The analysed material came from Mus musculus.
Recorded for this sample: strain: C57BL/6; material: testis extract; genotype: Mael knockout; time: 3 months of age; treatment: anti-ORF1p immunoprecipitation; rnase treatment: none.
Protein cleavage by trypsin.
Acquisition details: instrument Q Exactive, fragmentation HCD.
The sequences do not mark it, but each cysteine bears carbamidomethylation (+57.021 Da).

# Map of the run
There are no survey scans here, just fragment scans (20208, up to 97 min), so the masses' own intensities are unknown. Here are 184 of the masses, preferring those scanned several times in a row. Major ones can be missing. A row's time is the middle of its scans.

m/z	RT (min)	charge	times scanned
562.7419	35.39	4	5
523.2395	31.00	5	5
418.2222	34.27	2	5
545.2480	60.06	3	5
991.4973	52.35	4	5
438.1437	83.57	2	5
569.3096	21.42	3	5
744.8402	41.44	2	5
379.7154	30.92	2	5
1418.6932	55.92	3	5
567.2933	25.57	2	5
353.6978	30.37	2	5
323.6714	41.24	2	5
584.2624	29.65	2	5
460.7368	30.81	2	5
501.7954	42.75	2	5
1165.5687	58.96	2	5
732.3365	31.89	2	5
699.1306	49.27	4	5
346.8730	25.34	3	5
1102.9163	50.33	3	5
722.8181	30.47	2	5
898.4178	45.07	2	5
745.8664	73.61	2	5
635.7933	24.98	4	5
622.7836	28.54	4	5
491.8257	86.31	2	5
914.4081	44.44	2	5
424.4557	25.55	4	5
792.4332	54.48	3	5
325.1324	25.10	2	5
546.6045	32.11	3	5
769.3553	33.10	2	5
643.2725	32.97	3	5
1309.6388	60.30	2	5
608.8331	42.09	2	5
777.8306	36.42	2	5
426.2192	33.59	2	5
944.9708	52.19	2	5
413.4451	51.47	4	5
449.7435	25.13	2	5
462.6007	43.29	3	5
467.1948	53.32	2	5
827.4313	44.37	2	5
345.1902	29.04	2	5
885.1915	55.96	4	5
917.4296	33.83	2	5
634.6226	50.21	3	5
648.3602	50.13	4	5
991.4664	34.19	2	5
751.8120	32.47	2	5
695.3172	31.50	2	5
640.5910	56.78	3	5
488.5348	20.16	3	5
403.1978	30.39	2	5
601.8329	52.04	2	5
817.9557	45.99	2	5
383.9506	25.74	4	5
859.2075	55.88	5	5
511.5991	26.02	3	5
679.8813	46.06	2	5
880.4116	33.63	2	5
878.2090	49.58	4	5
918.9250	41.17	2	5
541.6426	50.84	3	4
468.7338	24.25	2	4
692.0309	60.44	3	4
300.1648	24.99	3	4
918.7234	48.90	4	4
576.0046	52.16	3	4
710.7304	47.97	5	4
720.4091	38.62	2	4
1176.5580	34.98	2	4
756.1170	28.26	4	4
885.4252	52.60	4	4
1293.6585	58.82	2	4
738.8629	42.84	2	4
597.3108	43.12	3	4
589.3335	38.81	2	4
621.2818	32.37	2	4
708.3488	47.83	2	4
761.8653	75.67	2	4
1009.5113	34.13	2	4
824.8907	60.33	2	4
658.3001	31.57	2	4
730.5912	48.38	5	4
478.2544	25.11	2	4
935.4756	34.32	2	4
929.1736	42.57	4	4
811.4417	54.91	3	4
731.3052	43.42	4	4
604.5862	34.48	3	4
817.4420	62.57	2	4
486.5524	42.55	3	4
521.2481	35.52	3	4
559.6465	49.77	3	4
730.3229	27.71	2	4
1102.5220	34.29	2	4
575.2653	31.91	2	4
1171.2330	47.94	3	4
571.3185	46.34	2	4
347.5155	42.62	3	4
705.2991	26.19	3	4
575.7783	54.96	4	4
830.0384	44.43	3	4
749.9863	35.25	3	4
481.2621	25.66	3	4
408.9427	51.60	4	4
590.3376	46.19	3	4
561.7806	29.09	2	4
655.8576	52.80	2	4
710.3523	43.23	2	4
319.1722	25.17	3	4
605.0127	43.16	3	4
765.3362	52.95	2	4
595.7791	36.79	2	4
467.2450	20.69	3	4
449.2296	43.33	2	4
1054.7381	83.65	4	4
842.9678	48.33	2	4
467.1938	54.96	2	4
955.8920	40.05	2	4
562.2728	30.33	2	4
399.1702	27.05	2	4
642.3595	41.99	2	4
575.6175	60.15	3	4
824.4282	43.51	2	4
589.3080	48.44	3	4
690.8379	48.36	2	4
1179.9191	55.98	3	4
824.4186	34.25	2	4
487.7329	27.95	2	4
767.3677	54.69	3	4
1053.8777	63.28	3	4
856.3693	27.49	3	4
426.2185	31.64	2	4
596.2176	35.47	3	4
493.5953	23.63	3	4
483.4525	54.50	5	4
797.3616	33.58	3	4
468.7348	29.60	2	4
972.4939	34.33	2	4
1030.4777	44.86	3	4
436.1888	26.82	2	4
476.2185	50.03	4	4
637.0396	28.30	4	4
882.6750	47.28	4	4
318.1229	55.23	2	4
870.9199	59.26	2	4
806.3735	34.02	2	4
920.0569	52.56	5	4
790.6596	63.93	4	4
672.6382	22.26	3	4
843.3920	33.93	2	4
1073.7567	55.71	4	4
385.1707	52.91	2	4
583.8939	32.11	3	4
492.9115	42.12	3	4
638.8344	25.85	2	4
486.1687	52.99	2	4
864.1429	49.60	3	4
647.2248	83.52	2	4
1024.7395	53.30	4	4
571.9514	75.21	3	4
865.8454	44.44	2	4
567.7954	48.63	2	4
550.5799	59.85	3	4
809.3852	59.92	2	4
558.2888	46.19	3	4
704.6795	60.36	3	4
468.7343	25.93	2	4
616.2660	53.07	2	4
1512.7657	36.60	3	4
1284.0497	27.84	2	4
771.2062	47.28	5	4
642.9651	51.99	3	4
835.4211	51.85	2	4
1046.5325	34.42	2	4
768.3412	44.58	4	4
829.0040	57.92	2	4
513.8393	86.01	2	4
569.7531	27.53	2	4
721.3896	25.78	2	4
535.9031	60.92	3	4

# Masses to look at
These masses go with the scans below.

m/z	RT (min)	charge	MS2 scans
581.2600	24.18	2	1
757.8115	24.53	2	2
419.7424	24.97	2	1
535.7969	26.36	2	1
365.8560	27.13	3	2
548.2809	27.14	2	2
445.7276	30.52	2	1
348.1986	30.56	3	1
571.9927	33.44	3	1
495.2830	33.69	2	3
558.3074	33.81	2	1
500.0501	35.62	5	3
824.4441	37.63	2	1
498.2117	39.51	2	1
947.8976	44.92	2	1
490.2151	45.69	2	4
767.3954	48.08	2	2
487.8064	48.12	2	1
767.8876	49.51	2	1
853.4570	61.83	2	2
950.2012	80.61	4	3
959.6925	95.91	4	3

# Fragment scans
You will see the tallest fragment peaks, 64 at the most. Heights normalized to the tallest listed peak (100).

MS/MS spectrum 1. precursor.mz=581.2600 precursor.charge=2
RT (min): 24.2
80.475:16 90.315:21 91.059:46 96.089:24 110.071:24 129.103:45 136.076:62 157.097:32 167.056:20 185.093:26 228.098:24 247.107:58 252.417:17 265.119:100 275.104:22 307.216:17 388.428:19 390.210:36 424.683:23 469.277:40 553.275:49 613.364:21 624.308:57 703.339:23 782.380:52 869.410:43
Shortlist:
  EYSGTAYSQR [90%]
Peak identities:
mz,ion
136.076,immonium Y
265.119,a2
275.104,b2-H2O
390.210,y3
553.275,y4
624.308,y5
782.380,y7
869.410,y8

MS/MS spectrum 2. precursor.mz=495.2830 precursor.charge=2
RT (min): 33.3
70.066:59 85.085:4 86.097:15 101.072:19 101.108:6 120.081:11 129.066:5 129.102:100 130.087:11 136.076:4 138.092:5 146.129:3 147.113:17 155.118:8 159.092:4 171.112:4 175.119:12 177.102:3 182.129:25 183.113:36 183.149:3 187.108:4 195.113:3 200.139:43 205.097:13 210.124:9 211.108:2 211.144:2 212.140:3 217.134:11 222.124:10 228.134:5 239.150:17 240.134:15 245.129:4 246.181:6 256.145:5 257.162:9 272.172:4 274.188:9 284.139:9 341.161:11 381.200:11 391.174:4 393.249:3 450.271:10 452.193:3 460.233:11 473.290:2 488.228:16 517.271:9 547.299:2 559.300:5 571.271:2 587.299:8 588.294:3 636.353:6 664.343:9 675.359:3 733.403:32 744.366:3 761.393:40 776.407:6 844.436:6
Shortlist:
  KQPWGFVK [99%]
Peak identities:
mz,ion
70.066,immonium P
101.072,immonium Q
101.108,a1
120.081,immonium F
129.102,y1-H2O
130.087,y1-NH3
147.113,y1
159.092,immonium W
239.150,b2-H2O
240.134,b2-NH3
246.181,y2
257.162,b2
341.161,internal PWG
391.174,internal WGF
393.249,y3
450.271,y4
488.228,internal PWGF
587.299,internal PWGFV
636.353,y5
733.403,y6
844.436,y7-NH3

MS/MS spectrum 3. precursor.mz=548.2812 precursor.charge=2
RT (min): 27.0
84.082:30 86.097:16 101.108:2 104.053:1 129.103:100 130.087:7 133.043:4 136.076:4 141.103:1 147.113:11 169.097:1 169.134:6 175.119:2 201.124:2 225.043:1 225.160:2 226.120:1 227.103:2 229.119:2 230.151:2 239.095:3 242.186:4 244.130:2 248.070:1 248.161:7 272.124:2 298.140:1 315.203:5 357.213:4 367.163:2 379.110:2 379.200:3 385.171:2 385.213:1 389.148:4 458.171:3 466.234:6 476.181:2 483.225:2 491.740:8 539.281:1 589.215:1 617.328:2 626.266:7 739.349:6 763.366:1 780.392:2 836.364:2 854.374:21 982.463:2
Shortlist:
  LKDICSMTK [99%]
Peak identities:
mz,ion
84.082,immonium K-NH3
86.097,immonium L/I
101.108,immonium K
104.053,immonium M
129.103,y1-H2O
130.087,y1-NH3
133.043,immonium C(cam)
147.113,y1
225.160,b2-NH3
230.151,y2-H2O
242.186,b2
248.161,y2
357.213,b3
379.110,internal CSM
379.200,y3
389.148,internal DIC
466.234,y4
476.181,internal DICS
483.225,y8-NH3++
491.740,y8++
539.281,p-H2O++
626.266,y5
739.349,y6
836.364,y7-H2O
854.374,y7
982.463,y8

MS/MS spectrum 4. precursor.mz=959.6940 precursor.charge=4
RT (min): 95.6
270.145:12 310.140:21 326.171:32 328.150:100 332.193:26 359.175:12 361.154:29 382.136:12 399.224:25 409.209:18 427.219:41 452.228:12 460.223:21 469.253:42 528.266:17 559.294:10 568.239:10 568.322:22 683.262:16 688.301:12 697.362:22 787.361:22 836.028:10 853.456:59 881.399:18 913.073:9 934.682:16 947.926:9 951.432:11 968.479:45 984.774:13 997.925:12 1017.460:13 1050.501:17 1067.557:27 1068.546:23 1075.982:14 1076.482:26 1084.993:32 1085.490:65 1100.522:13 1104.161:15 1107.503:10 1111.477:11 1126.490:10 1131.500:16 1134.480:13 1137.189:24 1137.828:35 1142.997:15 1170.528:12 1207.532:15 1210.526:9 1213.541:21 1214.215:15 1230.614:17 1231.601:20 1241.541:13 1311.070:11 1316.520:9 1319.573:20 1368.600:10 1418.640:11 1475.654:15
Shortlist:
  TPEVTCVVVDVSHEDPEVQFNWYVDGVEVHNAK plus a potassium ion in place of a proton (+37.956 Da), site not determined [90%]
Peak identities:
mz,ion
310.140,b3-H2O
326.171,internal PEV
328.150,b3
332.193,y3
359.175,internal CVV
361.154,internal VTC
382.136,internal HED
399.224,a4
409.209,b4-H2O
427.219,b4
452.228,y4-NH3
460.223,internal VTCV
469.253,y4
528.266,b5
568.322,y5
688.301,b6
697.362,y6
787.361,b7
853.456,y8
968.479,y9
1067.557,y10
1075.982,y18-H2O++
1076.482,y18-NH3++
1084.993,y18++
1085.490,y18++ isotope
1100.522,b10
1137.189,y29+++
1210.526,b21++
1230.614,y11
1368.600,y23++
1475.654,y25++

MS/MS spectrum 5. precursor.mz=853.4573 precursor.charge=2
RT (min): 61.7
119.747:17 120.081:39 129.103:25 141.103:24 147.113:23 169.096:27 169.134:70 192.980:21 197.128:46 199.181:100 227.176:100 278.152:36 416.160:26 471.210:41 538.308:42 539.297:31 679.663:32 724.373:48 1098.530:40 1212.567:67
Shortlist:
  LLAPVNCTIADFLMK [99%]
Peak identities:
mz,ion
120.081,immonium F
129.103,y1-H2O
141.103,internal AP-CO
147.113,y1
169.096,internal AP
169.134,internal PV-CO
197.128,internal PV
199.181,a2
227.176,b2
278.152,y2
538.308,y4
724.373,y6
1098.530,y9
1212.567,y10

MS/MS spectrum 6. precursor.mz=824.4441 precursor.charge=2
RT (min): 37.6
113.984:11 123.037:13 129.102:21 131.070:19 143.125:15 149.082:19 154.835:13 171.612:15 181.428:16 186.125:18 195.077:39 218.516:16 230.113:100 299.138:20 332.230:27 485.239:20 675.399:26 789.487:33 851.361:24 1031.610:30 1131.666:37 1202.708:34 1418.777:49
Shortlist:
  TQSEATLEIETLGKK [90%]
Peak identities:
mz,ion
129.102,y1-H2O
186.125,internal GK
230.113,b2
299.138,b3-H2O
332.230,y3
675.399,y6
1131.666,y10
1202.708,y11
1418.777,y13

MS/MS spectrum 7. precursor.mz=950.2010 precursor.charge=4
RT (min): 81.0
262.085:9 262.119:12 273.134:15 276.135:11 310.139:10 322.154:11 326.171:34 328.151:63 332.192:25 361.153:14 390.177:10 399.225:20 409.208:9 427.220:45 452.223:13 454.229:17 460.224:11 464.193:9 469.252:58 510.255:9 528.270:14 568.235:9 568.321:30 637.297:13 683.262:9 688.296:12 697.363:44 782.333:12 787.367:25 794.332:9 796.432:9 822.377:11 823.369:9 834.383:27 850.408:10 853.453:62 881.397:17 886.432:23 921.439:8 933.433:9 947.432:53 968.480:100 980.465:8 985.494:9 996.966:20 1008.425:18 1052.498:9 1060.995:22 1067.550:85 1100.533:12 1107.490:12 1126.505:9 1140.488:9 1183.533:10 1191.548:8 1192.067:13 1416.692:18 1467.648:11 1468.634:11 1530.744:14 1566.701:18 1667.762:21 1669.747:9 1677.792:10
Relative to scan 4, the neutral mass is about 37.97 Da lighter. Recurring here: that scan's b10, y3, y4, y5, y6, y8, y9 and y10. Shifted by that mass, divided by the ion's charge: that scan's b21++ to 1191.548.
Shortlist:
  TPEVTCVVVDVSHEDPEVQFNWYVDGVEVHNAK [99%]
Peak identities:
mz,ion
262.085,internal TC
262.119,internal FN
276.135,internal QF
310.139,b3-H2O
326.171,internal PEV
328.151,b3
332.192,y3
361.153,internal VTC
390.177,internal QFN
399.225,a4
409.208,b4-H2O
427.220,b4
452.223,y4-NH3
454.229,internal PEVQ
460.224,internal VTCV
464.193,internal NWY
469.252,y4
510.255,b5-H2O
528.270,b5
568.321,y5
688.296,b6
697.363,y6
787.367,b7
796.432,y7
834.383,b15++
853.453,y8
886.432,b8
947.432,b17++
968.480,y9
985.494,b9
996.966,b18++
1060.995,b19++
1067.550,y10
1100.533,b10
1191.548,b21++
1416.692,y12
1530.744,y13
1667.762,b15
1677.792,y14

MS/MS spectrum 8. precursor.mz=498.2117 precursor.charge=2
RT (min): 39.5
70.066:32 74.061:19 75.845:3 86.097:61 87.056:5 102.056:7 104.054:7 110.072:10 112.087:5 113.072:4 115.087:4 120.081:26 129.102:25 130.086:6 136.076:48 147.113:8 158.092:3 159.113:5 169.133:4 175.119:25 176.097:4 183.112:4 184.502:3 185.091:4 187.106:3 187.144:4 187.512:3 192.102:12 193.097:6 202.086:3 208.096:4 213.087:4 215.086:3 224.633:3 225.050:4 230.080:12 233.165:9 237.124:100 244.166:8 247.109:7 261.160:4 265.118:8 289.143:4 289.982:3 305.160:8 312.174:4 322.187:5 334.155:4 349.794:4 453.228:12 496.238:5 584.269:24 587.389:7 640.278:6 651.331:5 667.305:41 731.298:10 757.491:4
Shortlist:
  TYM[+15.9949]MMFR [99%]
Peak identities:
mz,ion
74.061,a1
104.054,immonium M
112.087,immonium R-NH3
120.081,immonium F
136.076,immonium Y
158.092,y1-NH3
175.119,y1
237.124,a2
247.109,b2-H2O
265.118,b2
305.160,y2-NH3
322.187,y2
453.228,y3
584.269,y4
667.305,y5-CH4SO
731.298,y5

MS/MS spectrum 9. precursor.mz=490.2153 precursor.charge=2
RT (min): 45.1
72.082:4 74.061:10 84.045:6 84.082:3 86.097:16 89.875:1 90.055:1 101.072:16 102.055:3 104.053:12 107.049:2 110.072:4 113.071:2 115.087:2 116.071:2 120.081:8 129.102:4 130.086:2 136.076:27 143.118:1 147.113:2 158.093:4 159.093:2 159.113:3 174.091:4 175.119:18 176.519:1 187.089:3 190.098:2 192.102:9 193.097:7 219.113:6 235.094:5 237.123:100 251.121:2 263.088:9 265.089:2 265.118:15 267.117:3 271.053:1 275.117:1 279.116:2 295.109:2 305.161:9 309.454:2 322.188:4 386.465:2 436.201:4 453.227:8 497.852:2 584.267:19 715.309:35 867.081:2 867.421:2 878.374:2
Compared with scan 8, this peptide measures about 15.99 Da lighter. Recurring here: that scan's b2, y1, y2, y3 and y4. Moved by the same mass: that scan's y5 to 715.309.
Shortlist:
  TYMMMFR [99%]
Peak identities:
mz,ion
74.061,a1
104.053,immonium M
120.081,immonium F
136.076,immonium Y
158.093,y1-NH3
175.119,y1
235.094,internal MM-CO
237.123,a2
251.121,internal MF-CO
263.088,internal MM
265.118,b2
267.117,internal YM-CO
279.116,internal MF
295.109,internal YM
305.161,y2-NH3
322.188,y2
436.201,y3-NH3
453.227,y3
584.267,y4
715.309,y5
878.374,y6

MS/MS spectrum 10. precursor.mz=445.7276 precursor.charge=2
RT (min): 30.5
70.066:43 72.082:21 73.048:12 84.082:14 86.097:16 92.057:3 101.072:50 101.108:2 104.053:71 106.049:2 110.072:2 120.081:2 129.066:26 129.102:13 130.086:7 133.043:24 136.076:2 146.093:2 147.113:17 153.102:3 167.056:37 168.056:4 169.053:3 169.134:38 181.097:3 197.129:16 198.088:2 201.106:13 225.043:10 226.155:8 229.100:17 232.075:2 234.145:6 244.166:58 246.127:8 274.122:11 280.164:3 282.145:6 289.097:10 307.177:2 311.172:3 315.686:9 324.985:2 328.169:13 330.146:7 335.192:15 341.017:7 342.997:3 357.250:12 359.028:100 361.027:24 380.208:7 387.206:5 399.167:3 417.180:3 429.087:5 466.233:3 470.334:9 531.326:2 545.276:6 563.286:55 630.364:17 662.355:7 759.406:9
Shortlist:
  MPVPMTSK [99%]
Peak identities:
mz,ion
70.066,immonium P
72.082,immonium V
84.082,immonium K-NH3
101.108,immonium K
104.053,immonium M
129.102,y1-H2O
130.086,y1-NH3
147.113,y1
201.106,a2
229.100,b2
234.145,y2
282.145,y5++
328.169,b3
330.146,internal PMT
335.192,y3
380.208,y7++
417.180,internal PMTS
466.233,y4
545.276,y5-H2O
563.286,y5
662.355,y6
759.406,y7

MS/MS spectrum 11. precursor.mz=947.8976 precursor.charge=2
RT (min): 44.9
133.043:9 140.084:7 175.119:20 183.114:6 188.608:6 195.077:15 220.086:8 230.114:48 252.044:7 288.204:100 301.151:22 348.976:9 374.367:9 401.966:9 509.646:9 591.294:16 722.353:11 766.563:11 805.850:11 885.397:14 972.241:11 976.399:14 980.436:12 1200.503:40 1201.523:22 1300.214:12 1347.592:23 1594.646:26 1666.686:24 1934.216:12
Shortlist:
  TQASCFSNNYMMGDLR [99%]
Peak identities:
mz,ion
133.043,immonium C(cam)
175.119,y1
230.114,b2
288.204,y2
301.151,b3
591.294,y5
885.397,y7
1347.592,y11
1594.646,y13

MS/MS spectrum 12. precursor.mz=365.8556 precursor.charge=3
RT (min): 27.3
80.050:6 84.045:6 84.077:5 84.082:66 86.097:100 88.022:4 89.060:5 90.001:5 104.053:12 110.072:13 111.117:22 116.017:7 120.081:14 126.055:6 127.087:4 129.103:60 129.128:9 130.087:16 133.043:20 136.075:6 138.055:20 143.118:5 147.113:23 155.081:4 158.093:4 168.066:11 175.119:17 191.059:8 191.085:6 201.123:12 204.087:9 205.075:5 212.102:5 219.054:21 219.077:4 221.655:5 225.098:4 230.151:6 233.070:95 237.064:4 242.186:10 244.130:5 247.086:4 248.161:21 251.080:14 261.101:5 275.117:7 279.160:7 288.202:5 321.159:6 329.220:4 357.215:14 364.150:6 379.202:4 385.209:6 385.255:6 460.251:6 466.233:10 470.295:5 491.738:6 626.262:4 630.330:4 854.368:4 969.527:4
The same neutral mass as scan 3, at another charge and at about the same time. Recurring here: scan 3's b3, y1, y2, y3, y4, y5, y7 and y8++.
Shortlist:
  LKDICSMTK [99%]
Peak identities:
mz,ion
84.082,immonium K-NH3
86.097,immonium L/I
104.053,immonium M
129.103,y1-H2O
130.087,y1-NH3
133.043,immonium C(cam)
147.113,y1
230.151,y2-H2O
242.186,b2
248.161,y2
329.220,a3
357.215,b3
379.202,y3
466.233,y4
470.295,b4
491.738,y8++
626.262,y5
630.330,b5
854.368,y7

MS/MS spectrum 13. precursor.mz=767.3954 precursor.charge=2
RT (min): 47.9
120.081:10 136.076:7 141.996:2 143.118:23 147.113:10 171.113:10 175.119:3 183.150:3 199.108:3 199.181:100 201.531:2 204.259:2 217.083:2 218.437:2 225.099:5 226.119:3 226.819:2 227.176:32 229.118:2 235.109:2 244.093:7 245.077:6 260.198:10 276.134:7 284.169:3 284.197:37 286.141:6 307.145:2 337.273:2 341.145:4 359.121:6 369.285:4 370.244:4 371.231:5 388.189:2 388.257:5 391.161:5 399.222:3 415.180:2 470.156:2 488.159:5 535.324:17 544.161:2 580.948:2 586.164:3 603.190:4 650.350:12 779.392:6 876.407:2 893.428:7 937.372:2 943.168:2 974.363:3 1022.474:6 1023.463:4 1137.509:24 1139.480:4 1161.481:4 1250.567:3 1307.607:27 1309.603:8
Shortlist:
  IIGIDENEDFQLK [99%]
Peak identities:
mz,ion
120.081,immonium F
143.118,internal IG-CO
147.113,y1
171.113,internal IG
199.181,a2
217.083,internal DE-CO
227.176,b2
229.118,internal ID
244.093,internal EN
245.077,internal DE
260.198,y2
276.134,internal FQ
284.197,b3
286.141,internal GID
359.121,internal DEN
370.244,y3-H2O
371.231,y3-NH3
388.257,y3
391.161,internal DFQ
399.222,internal IGID
415.180,internal GIDE
488.159,internal DENE
535.324,y4
650.350,y5
779.392,y6
876.407,y7-NH3
893.428,y7
1022.474,y8
1137.509,y9
1307.607,y11

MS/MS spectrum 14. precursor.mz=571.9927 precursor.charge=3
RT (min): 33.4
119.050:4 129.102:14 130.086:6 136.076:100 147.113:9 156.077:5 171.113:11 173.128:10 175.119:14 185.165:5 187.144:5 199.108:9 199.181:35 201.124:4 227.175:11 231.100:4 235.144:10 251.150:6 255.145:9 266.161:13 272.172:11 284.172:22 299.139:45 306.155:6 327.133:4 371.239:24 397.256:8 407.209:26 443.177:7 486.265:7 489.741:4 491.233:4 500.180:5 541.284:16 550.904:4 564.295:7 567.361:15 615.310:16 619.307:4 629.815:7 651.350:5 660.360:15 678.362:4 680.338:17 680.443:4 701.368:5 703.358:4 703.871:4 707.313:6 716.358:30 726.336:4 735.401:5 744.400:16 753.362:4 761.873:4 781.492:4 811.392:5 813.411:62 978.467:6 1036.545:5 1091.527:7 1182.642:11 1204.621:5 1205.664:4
Shortlist:
  ILPAHGQSETIGILHK [99%]
Peak identities:
mz,ion
129.102,y1-H2O
130.086,y1-NH3
147.113,y1
199.181,a2
227.175,b2
266.161,y2-H2O
284.172,y2
306.155,internal PAH
397.256,y3
491.233,internal PAHGQ
567.361,y5
651.350,y12-H2O++
660.360,y12++
680.443,y6
735.401,y14-H2O++
744.400,y14++
781.492,y7
1182.642,y11
1204.621,b12

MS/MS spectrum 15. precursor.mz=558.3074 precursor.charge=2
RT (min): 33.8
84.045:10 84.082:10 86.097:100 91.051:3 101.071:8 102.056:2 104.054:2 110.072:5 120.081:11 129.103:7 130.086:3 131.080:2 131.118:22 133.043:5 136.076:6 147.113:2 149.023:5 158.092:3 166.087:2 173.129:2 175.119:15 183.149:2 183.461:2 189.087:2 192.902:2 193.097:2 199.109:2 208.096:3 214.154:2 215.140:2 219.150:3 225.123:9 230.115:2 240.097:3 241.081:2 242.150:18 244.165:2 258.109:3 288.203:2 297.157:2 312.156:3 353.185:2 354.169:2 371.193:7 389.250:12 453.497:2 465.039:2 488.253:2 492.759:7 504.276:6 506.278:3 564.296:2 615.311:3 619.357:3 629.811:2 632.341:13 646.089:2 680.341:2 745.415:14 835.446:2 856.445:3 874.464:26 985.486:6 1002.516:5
Shortlist:
  IQEIQDTIR [99%]
Peak identities:
mz,ion
84.045,immonium E-H2O
86.097,immonium L/I
101.071,immonium Q
102.056,immonium E
158.092,y1-NH3
175.119,y1
214.154,a2
215.140,internal TI
225.123,b2-NH3
230.115,internal QE-CO
240.097,internal QE-H2O
242.150,b2
258.109,internal QE
288.203,y2
353.185,b3-H2O
354.169,b3-NH3
371.193,b3
389.250,y3
492.759,y8-H2O++
504.276,y4
615.311,y5-NH3
632.341,y5
745.415,y6
856.445,y7-H2O
874.464,y7
985.486,y8-NH3
1002.516,y8

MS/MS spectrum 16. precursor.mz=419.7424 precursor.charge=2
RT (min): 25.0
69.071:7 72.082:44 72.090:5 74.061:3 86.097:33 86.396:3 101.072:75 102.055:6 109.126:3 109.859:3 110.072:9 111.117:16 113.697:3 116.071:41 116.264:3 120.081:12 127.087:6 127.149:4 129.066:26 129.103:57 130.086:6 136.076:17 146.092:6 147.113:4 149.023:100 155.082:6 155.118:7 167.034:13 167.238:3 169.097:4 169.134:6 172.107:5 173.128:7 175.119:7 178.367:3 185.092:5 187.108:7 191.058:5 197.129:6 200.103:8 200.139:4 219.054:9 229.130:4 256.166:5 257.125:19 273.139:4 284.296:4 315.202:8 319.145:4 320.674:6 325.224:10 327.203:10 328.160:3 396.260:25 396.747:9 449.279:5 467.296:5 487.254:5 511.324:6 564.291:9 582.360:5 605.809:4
Shortlist:
  GAQAPVKAP [99%]
Peak identities:
mz,ion
72.082,immonium V
101.072,a2
116.071,y1
129.066,b2
169.097,y2-H2O
187.108,y2
229.130,a3
256.166,y5++
257.125,b3
315.202,y3
325.224,internal PVK
328.160,b4
396.260,y4-H2O
511.324,y5
582.360,y6

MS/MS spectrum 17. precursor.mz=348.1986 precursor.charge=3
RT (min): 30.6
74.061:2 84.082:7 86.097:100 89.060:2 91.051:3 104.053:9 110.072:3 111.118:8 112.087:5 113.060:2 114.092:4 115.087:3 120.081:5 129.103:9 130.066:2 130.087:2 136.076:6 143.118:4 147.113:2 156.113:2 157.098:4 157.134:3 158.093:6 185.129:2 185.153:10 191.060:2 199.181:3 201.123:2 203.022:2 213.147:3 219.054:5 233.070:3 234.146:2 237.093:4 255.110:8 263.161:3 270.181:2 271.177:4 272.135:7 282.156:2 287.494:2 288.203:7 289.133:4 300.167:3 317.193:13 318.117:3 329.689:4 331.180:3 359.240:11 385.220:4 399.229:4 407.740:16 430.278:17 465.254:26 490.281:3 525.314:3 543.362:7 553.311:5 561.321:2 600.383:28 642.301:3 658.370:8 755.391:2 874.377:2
Shortlist:
  LDRPAMALR [99%]
Peak identities:
mz,ion
86.097,immonium L/I
104.053,immonium M
112.087,immonium R-NH3
157.134,internal AL-CO
158.093,y1-NH3
185.129,internal AL
201.123,a2
271.177,y2-NH3
272.135,internal DR
288.203,y2
329.689,y6++
359.240,y3
385.220,b3
399.229,y7-NH3++
407.740,y7++
465.254,y8++
490.281,y4
525.314,a5
553.311,b5
561.321,y5
658.370,y6
755.391,b7

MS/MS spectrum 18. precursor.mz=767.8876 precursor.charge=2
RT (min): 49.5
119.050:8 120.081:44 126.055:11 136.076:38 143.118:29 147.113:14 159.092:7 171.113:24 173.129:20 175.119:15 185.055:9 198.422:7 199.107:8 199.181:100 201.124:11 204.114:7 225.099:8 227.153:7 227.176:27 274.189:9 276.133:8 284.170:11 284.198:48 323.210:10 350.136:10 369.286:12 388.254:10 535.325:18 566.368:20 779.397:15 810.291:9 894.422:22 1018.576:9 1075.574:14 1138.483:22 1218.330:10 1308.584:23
Relative to scan 13, the neutral mass is about 0.98 Da heavier. Shared peaks include that scan's b2, b3, y1, y3, y4 and y6. Moved by the same mass: scan 13's y7 to 894.422, y9 to 1138.483.
Shortlist:
  IIGIDEN[+0.9840]EDFQLK [99%]
Peak identities:
mz,ion
120.081,immonium F
143.118,internal IG-CO
147.113,y1
171.113,internal IG
199.181,a2
227.176,b2
276.133,internal FQ
284.198,b3
388.254,y3
535.325,y4
779.397,y6
894.422,y7
1138.483,y9

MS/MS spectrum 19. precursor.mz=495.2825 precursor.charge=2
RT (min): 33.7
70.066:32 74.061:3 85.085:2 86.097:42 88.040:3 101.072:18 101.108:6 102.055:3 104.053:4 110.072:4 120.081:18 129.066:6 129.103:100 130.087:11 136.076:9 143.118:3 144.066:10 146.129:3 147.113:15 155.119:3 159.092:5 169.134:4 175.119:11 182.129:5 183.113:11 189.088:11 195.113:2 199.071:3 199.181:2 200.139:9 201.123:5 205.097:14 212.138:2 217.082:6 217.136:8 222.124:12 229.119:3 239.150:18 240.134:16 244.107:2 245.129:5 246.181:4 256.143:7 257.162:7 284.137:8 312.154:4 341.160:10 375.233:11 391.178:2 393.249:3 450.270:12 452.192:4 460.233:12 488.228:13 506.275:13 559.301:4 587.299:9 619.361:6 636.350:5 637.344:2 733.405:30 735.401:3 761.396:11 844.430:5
Same precursor as scan 2 and at about the same time. Shared peaks include scan 2's b2, y1, y2, y3, y4, y5 and y6.
Shortlist:
  KQPWGFVK [99%]
Peak identities:
mz,ion
70.066,immonium P
101.072,immonium Q
101.108,a1
120.081,immonium F
129.103,y1-H2O
130.087,y1-NH3
147.113,y1
159.092,immonium W
239.150,b2-H2O
240.134,b2-NH3
246.181,y2
257.162,b2
341.160,internal PWG
391.178,internal WGF
393.249,y3
450.270,y4
488.228,internal PWGF
587.299,internal PWGFV
636.350,y5
733.405,y6
844.430,y7-NH3

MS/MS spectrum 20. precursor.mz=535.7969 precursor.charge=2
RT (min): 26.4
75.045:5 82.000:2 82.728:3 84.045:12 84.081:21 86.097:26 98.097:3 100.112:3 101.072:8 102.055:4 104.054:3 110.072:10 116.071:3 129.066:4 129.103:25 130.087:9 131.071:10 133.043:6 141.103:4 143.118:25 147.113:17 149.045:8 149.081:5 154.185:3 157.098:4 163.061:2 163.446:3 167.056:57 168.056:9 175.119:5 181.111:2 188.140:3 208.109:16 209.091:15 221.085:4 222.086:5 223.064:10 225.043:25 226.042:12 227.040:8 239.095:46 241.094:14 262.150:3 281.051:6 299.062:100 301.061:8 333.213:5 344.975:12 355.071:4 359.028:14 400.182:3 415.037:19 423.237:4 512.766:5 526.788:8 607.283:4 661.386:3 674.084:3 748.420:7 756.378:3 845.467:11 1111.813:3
Shortlist:
  QPPSSQISVK [99%]
Peak identities:
mz,ion
84.045,immonium Q-NH3
84.081,immonium K-NH3
86.097,immonium L/I
101.072,a1
129.103,y1-H2O
130.087,y1-NH3
147.113,y1
208.109,b2-H2O
209.091,b2-NH3
333.213,y3
423.237,y8++
526.788,p-H2O++
607.283,b6-H2O
661.386,y6
748.420,y7
845.467,y8

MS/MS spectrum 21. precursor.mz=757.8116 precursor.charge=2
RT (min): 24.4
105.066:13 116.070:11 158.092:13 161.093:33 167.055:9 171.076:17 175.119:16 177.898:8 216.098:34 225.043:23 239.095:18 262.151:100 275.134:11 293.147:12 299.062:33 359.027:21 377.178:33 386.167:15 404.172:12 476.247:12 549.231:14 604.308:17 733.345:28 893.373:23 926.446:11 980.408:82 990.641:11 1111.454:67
Shortlist:
  TSSQMSCEQVDSR [99%]
Peak identities:
mz,ion
158.092,y1-NH3
161.093,a2
171.076,b2-H2O
175.119,y1
216.098,internal SQ
262.151,y2
377.178,y3
386.167,b4-H2O
404.172,b4
476.247,y4
604.308,y5
733.345,y6
893.373,y7
980.408,y8
1111.454,y9

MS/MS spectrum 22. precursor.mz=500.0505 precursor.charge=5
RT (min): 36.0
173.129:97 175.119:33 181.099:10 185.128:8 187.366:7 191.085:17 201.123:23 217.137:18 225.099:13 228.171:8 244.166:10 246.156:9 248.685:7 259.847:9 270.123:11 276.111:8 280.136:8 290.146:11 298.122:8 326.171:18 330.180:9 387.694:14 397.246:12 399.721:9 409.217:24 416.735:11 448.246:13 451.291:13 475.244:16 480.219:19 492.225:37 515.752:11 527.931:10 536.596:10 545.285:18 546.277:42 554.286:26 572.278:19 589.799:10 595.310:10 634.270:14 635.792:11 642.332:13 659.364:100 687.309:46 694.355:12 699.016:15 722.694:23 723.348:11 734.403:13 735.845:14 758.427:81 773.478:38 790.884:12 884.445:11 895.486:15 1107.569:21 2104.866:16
Shortlist:
  MSIASSHGGHPLDVPDHVIAYHR [90%]
Peak identities:
mz,ion
175.119,y1
191.085,a2
326.171,internal PLD
330.180,y5++
448.246,y7++
475.244,y3
545.285,y9-H2O++
546.277,y4
554.286,y9++
595.310,y10-NH3++
642.332,y5-NH3
659.364,y5
758.427,y6
895.486,y7
1107.569,y9

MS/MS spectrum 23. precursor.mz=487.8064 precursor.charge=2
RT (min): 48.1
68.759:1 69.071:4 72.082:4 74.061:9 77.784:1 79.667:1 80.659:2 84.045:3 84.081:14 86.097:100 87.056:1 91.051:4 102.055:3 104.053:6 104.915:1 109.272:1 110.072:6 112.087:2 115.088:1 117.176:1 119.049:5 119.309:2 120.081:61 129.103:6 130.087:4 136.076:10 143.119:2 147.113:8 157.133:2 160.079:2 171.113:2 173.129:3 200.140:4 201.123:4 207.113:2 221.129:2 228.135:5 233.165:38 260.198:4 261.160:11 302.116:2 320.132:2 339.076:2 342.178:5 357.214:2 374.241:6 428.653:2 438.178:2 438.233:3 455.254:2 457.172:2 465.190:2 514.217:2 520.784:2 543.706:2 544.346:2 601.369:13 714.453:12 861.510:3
Shortlist:
  IFIGGLNIK [99%]
Peak identities:
mz,ion
84.081,immonium K-NH3
86.097,immonium L/I
87.056,immonium N
120.081,immonium F
129.103,y1-H2O
130.087,y1-NH3
143.119,internal IG-CO
147.113,y1
171.113,internal IG
200.140,internal LN-CO
228.135,internal LN
233.165,a2
260.198,y2
261.160,b2
342.178,internal GGLN
357.214,y3-NH3
374.241,b3
544.346,y5
601.369,b6
714.453,y7
861.510,y8

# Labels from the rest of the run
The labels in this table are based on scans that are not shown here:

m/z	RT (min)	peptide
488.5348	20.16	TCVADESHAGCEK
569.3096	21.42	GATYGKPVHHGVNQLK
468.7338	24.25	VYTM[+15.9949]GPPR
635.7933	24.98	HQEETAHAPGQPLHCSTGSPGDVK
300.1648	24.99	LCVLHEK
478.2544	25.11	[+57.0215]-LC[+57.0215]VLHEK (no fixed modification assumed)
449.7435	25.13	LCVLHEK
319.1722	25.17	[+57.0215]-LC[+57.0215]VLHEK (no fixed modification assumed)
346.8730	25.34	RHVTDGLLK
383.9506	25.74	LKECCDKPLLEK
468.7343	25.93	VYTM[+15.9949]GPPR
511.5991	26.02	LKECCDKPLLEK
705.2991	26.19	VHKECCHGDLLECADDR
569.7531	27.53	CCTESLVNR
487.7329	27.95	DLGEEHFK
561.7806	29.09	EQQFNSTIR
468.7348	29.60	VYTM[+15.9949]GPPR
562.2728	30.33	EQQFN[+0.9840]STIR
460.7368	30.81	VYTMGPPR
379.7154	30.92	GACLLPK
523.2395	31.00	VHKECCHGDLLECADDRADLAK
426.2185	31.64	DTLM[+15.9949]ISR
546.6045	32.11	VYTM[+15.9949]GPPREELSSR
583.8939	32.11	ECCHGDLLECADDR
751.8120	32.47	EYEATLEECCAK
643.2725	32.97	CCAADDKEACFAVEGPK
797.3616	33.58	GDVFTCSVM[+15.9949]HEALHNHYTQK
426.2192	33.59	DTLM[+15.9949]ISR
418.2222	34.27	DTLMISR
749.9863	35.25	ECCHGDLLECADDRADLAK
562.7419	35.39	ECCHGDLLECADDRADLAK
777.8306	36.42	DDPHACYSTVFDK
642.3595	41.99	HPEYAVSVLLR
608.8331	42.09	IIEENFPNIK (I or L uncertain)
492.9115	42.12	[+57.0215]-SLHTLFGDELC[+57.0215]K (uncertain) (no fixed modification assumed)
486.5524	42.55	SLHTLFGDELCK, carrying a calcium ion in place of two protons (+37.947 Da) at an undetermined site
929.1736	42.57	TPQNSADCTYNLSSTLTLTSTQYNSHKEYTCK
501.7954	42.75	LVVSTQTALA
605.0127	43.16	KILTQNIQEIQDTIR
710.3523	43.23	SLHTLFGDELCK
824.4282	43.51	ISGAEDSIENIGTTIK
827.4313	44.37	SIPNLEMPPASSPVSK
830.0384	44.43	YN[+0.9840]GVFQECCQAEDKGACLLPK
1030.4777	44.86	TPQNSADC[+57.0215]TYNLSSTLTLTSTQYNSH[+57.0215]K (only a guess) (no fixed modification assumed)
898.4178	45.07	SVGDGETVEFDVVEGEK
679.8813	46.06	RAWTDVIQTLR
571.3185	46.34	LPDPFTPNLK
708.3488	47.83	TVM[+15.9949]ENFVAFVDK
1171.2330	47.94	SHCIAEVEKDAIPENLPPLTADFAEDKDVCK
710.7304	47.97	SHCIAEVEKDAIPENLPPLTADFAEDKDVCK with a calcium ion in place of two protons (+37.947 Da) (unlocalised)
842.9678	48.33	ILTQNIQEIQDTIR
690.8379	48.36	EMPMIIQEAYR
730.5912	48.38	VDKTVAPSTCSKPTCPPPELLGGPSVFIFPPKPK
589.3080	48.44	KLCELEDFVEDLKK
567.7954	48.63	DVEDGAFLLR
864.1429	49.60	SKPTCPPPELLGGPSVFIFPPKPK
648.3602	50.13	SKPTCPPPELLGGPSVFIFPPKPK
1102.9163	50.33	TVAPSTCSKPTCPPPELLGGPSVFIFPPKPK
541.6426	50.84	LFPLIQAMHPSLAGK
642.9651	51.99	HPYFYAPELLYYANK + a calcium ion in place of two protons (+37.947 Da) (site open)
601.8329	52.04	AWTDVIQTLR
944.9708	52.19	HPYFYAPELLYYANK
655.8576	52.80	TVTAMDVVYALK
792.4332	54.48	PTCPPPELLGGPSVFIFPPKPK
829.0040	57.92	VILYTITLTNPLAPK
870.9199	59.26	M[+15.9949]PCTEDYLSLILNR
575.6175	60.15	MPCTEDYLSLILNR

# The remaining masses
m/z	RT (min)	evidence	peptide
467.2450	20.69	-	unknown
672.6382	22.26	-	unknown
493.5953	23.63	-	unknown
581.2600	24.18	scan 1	EYSGTAYSQR
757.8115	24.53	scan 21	TSSQMSCEQVDSR
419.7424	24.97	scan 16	GAQAPVKAP
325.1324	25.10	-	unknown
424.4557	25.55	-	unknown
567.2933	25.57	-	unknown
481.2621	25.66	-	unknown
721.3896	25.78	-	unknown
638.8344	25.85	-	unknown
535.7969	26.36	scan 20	QPPSSQISVK
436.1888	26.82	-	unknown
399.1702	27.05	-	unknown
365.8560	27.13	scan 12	LKDICSMTK
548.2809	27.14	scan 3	LKDICSMTK
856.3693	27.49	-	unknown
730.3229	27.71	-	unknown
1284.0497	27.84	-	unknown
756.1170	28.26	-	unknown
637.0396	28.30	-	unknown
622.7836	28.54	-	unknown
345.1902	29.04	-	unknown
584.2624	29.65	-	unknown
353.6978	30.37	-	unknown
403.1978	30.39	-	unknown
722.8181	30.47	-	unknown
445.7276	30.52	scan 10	MPVPMTSK
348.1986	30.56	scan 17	LDRPAMALR
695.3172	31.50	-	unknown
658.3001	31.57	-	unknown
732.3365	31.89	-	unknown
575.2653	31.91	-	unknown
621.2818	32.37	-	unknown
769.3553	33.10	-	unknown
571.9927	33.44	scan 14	ILPAHGQSETIGILHK
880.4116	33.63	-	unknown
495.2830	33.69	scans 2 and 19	KQPWGFVK
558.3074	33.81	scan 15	IQEIQDTIR
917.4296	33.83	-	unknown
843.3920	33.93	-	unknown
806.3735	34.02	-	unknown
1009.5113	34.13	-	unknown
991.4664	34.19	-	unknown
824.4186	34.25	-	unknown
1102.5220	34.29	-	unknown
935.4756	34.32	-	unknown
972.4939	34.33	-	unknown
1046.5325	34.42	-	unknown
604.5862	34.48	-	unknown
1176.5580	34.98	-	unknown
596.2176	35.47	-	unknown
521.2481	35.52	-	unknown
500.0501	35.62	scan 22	MSIASSHGGHPLDVPDHVIAYHR
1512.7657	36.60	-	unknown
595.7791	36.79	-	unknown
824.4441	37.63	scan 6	TQSEATLEIETLGKK
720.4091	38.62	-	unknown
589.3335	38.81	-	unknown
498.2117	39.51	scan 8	TYM[+15.9949]MMFR
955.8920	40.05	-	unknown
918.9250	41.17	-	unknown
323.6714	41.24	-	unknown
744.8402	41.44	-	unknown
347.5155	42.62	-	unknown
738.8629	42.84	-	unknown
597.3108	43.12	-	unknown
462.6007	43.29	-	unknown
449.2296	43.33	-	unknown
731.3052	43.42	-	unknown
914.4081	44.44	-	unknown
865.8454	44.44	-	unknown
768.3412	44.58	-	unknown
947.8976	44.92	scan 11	TQASCFSNNYMMGDLR
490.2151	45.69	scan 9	TYMMMFR
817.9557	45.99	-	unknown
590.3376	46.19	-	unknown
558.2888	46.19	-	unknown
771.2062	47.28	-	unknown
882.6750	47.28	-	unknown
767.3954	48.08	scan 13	IIGIDENEDFQLK
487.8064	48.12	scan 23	IFIGGLNIK
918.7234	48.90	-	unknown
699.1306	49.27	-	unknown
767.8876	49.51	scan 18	IIGIDEN[+0.9840]EDFQLK
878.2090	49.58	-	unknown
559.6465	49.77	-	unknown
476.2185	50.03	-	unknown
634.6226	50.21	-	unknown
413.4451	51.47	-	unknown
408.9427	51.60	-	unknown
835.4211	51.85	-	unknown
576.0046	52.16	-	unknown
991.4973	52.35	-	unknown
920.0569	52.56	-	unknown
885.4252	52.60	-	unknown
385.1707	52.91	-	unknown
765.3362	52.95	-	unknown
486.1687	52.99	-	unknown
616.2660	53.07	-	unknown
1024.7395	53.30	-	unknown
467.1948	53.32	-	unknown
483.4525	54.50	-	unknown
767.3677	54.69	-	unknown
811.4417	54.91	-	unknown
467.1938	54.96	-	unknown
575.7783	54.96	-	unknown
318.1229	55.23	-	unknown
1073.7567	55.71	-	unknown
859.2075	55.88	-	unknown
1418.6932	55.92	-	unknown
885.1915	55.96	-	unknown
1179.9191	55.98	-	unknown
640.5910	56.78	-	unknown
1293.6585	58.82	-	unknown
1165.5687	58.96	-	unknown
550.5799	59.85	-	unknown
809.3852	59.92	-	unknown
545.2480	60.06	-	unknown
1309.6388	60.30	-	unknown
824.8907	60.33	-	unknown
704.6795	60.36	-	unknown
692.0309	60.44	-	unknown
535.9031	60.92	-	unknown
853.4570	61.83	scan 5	LLAPVNCTIADFLMK
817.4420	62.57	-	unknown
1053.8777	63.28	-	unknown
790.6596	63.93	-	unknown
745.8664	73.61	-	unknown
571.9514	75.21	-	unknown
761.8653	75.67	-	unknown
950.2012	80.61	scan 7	TPEVTCVVVDVSHEDPEVQFNWYVDGVEVHNAK
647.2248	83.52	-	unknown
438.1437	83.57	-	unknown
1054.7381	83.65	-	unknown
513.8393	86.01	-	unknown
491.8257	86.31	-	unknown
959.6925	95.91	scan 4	TPEVTCVVVDVSHEDPEVQFNWYVDGVEVHNAK and a potassium ion in place of a proton (+37.956 Da), position not fixed by the fragments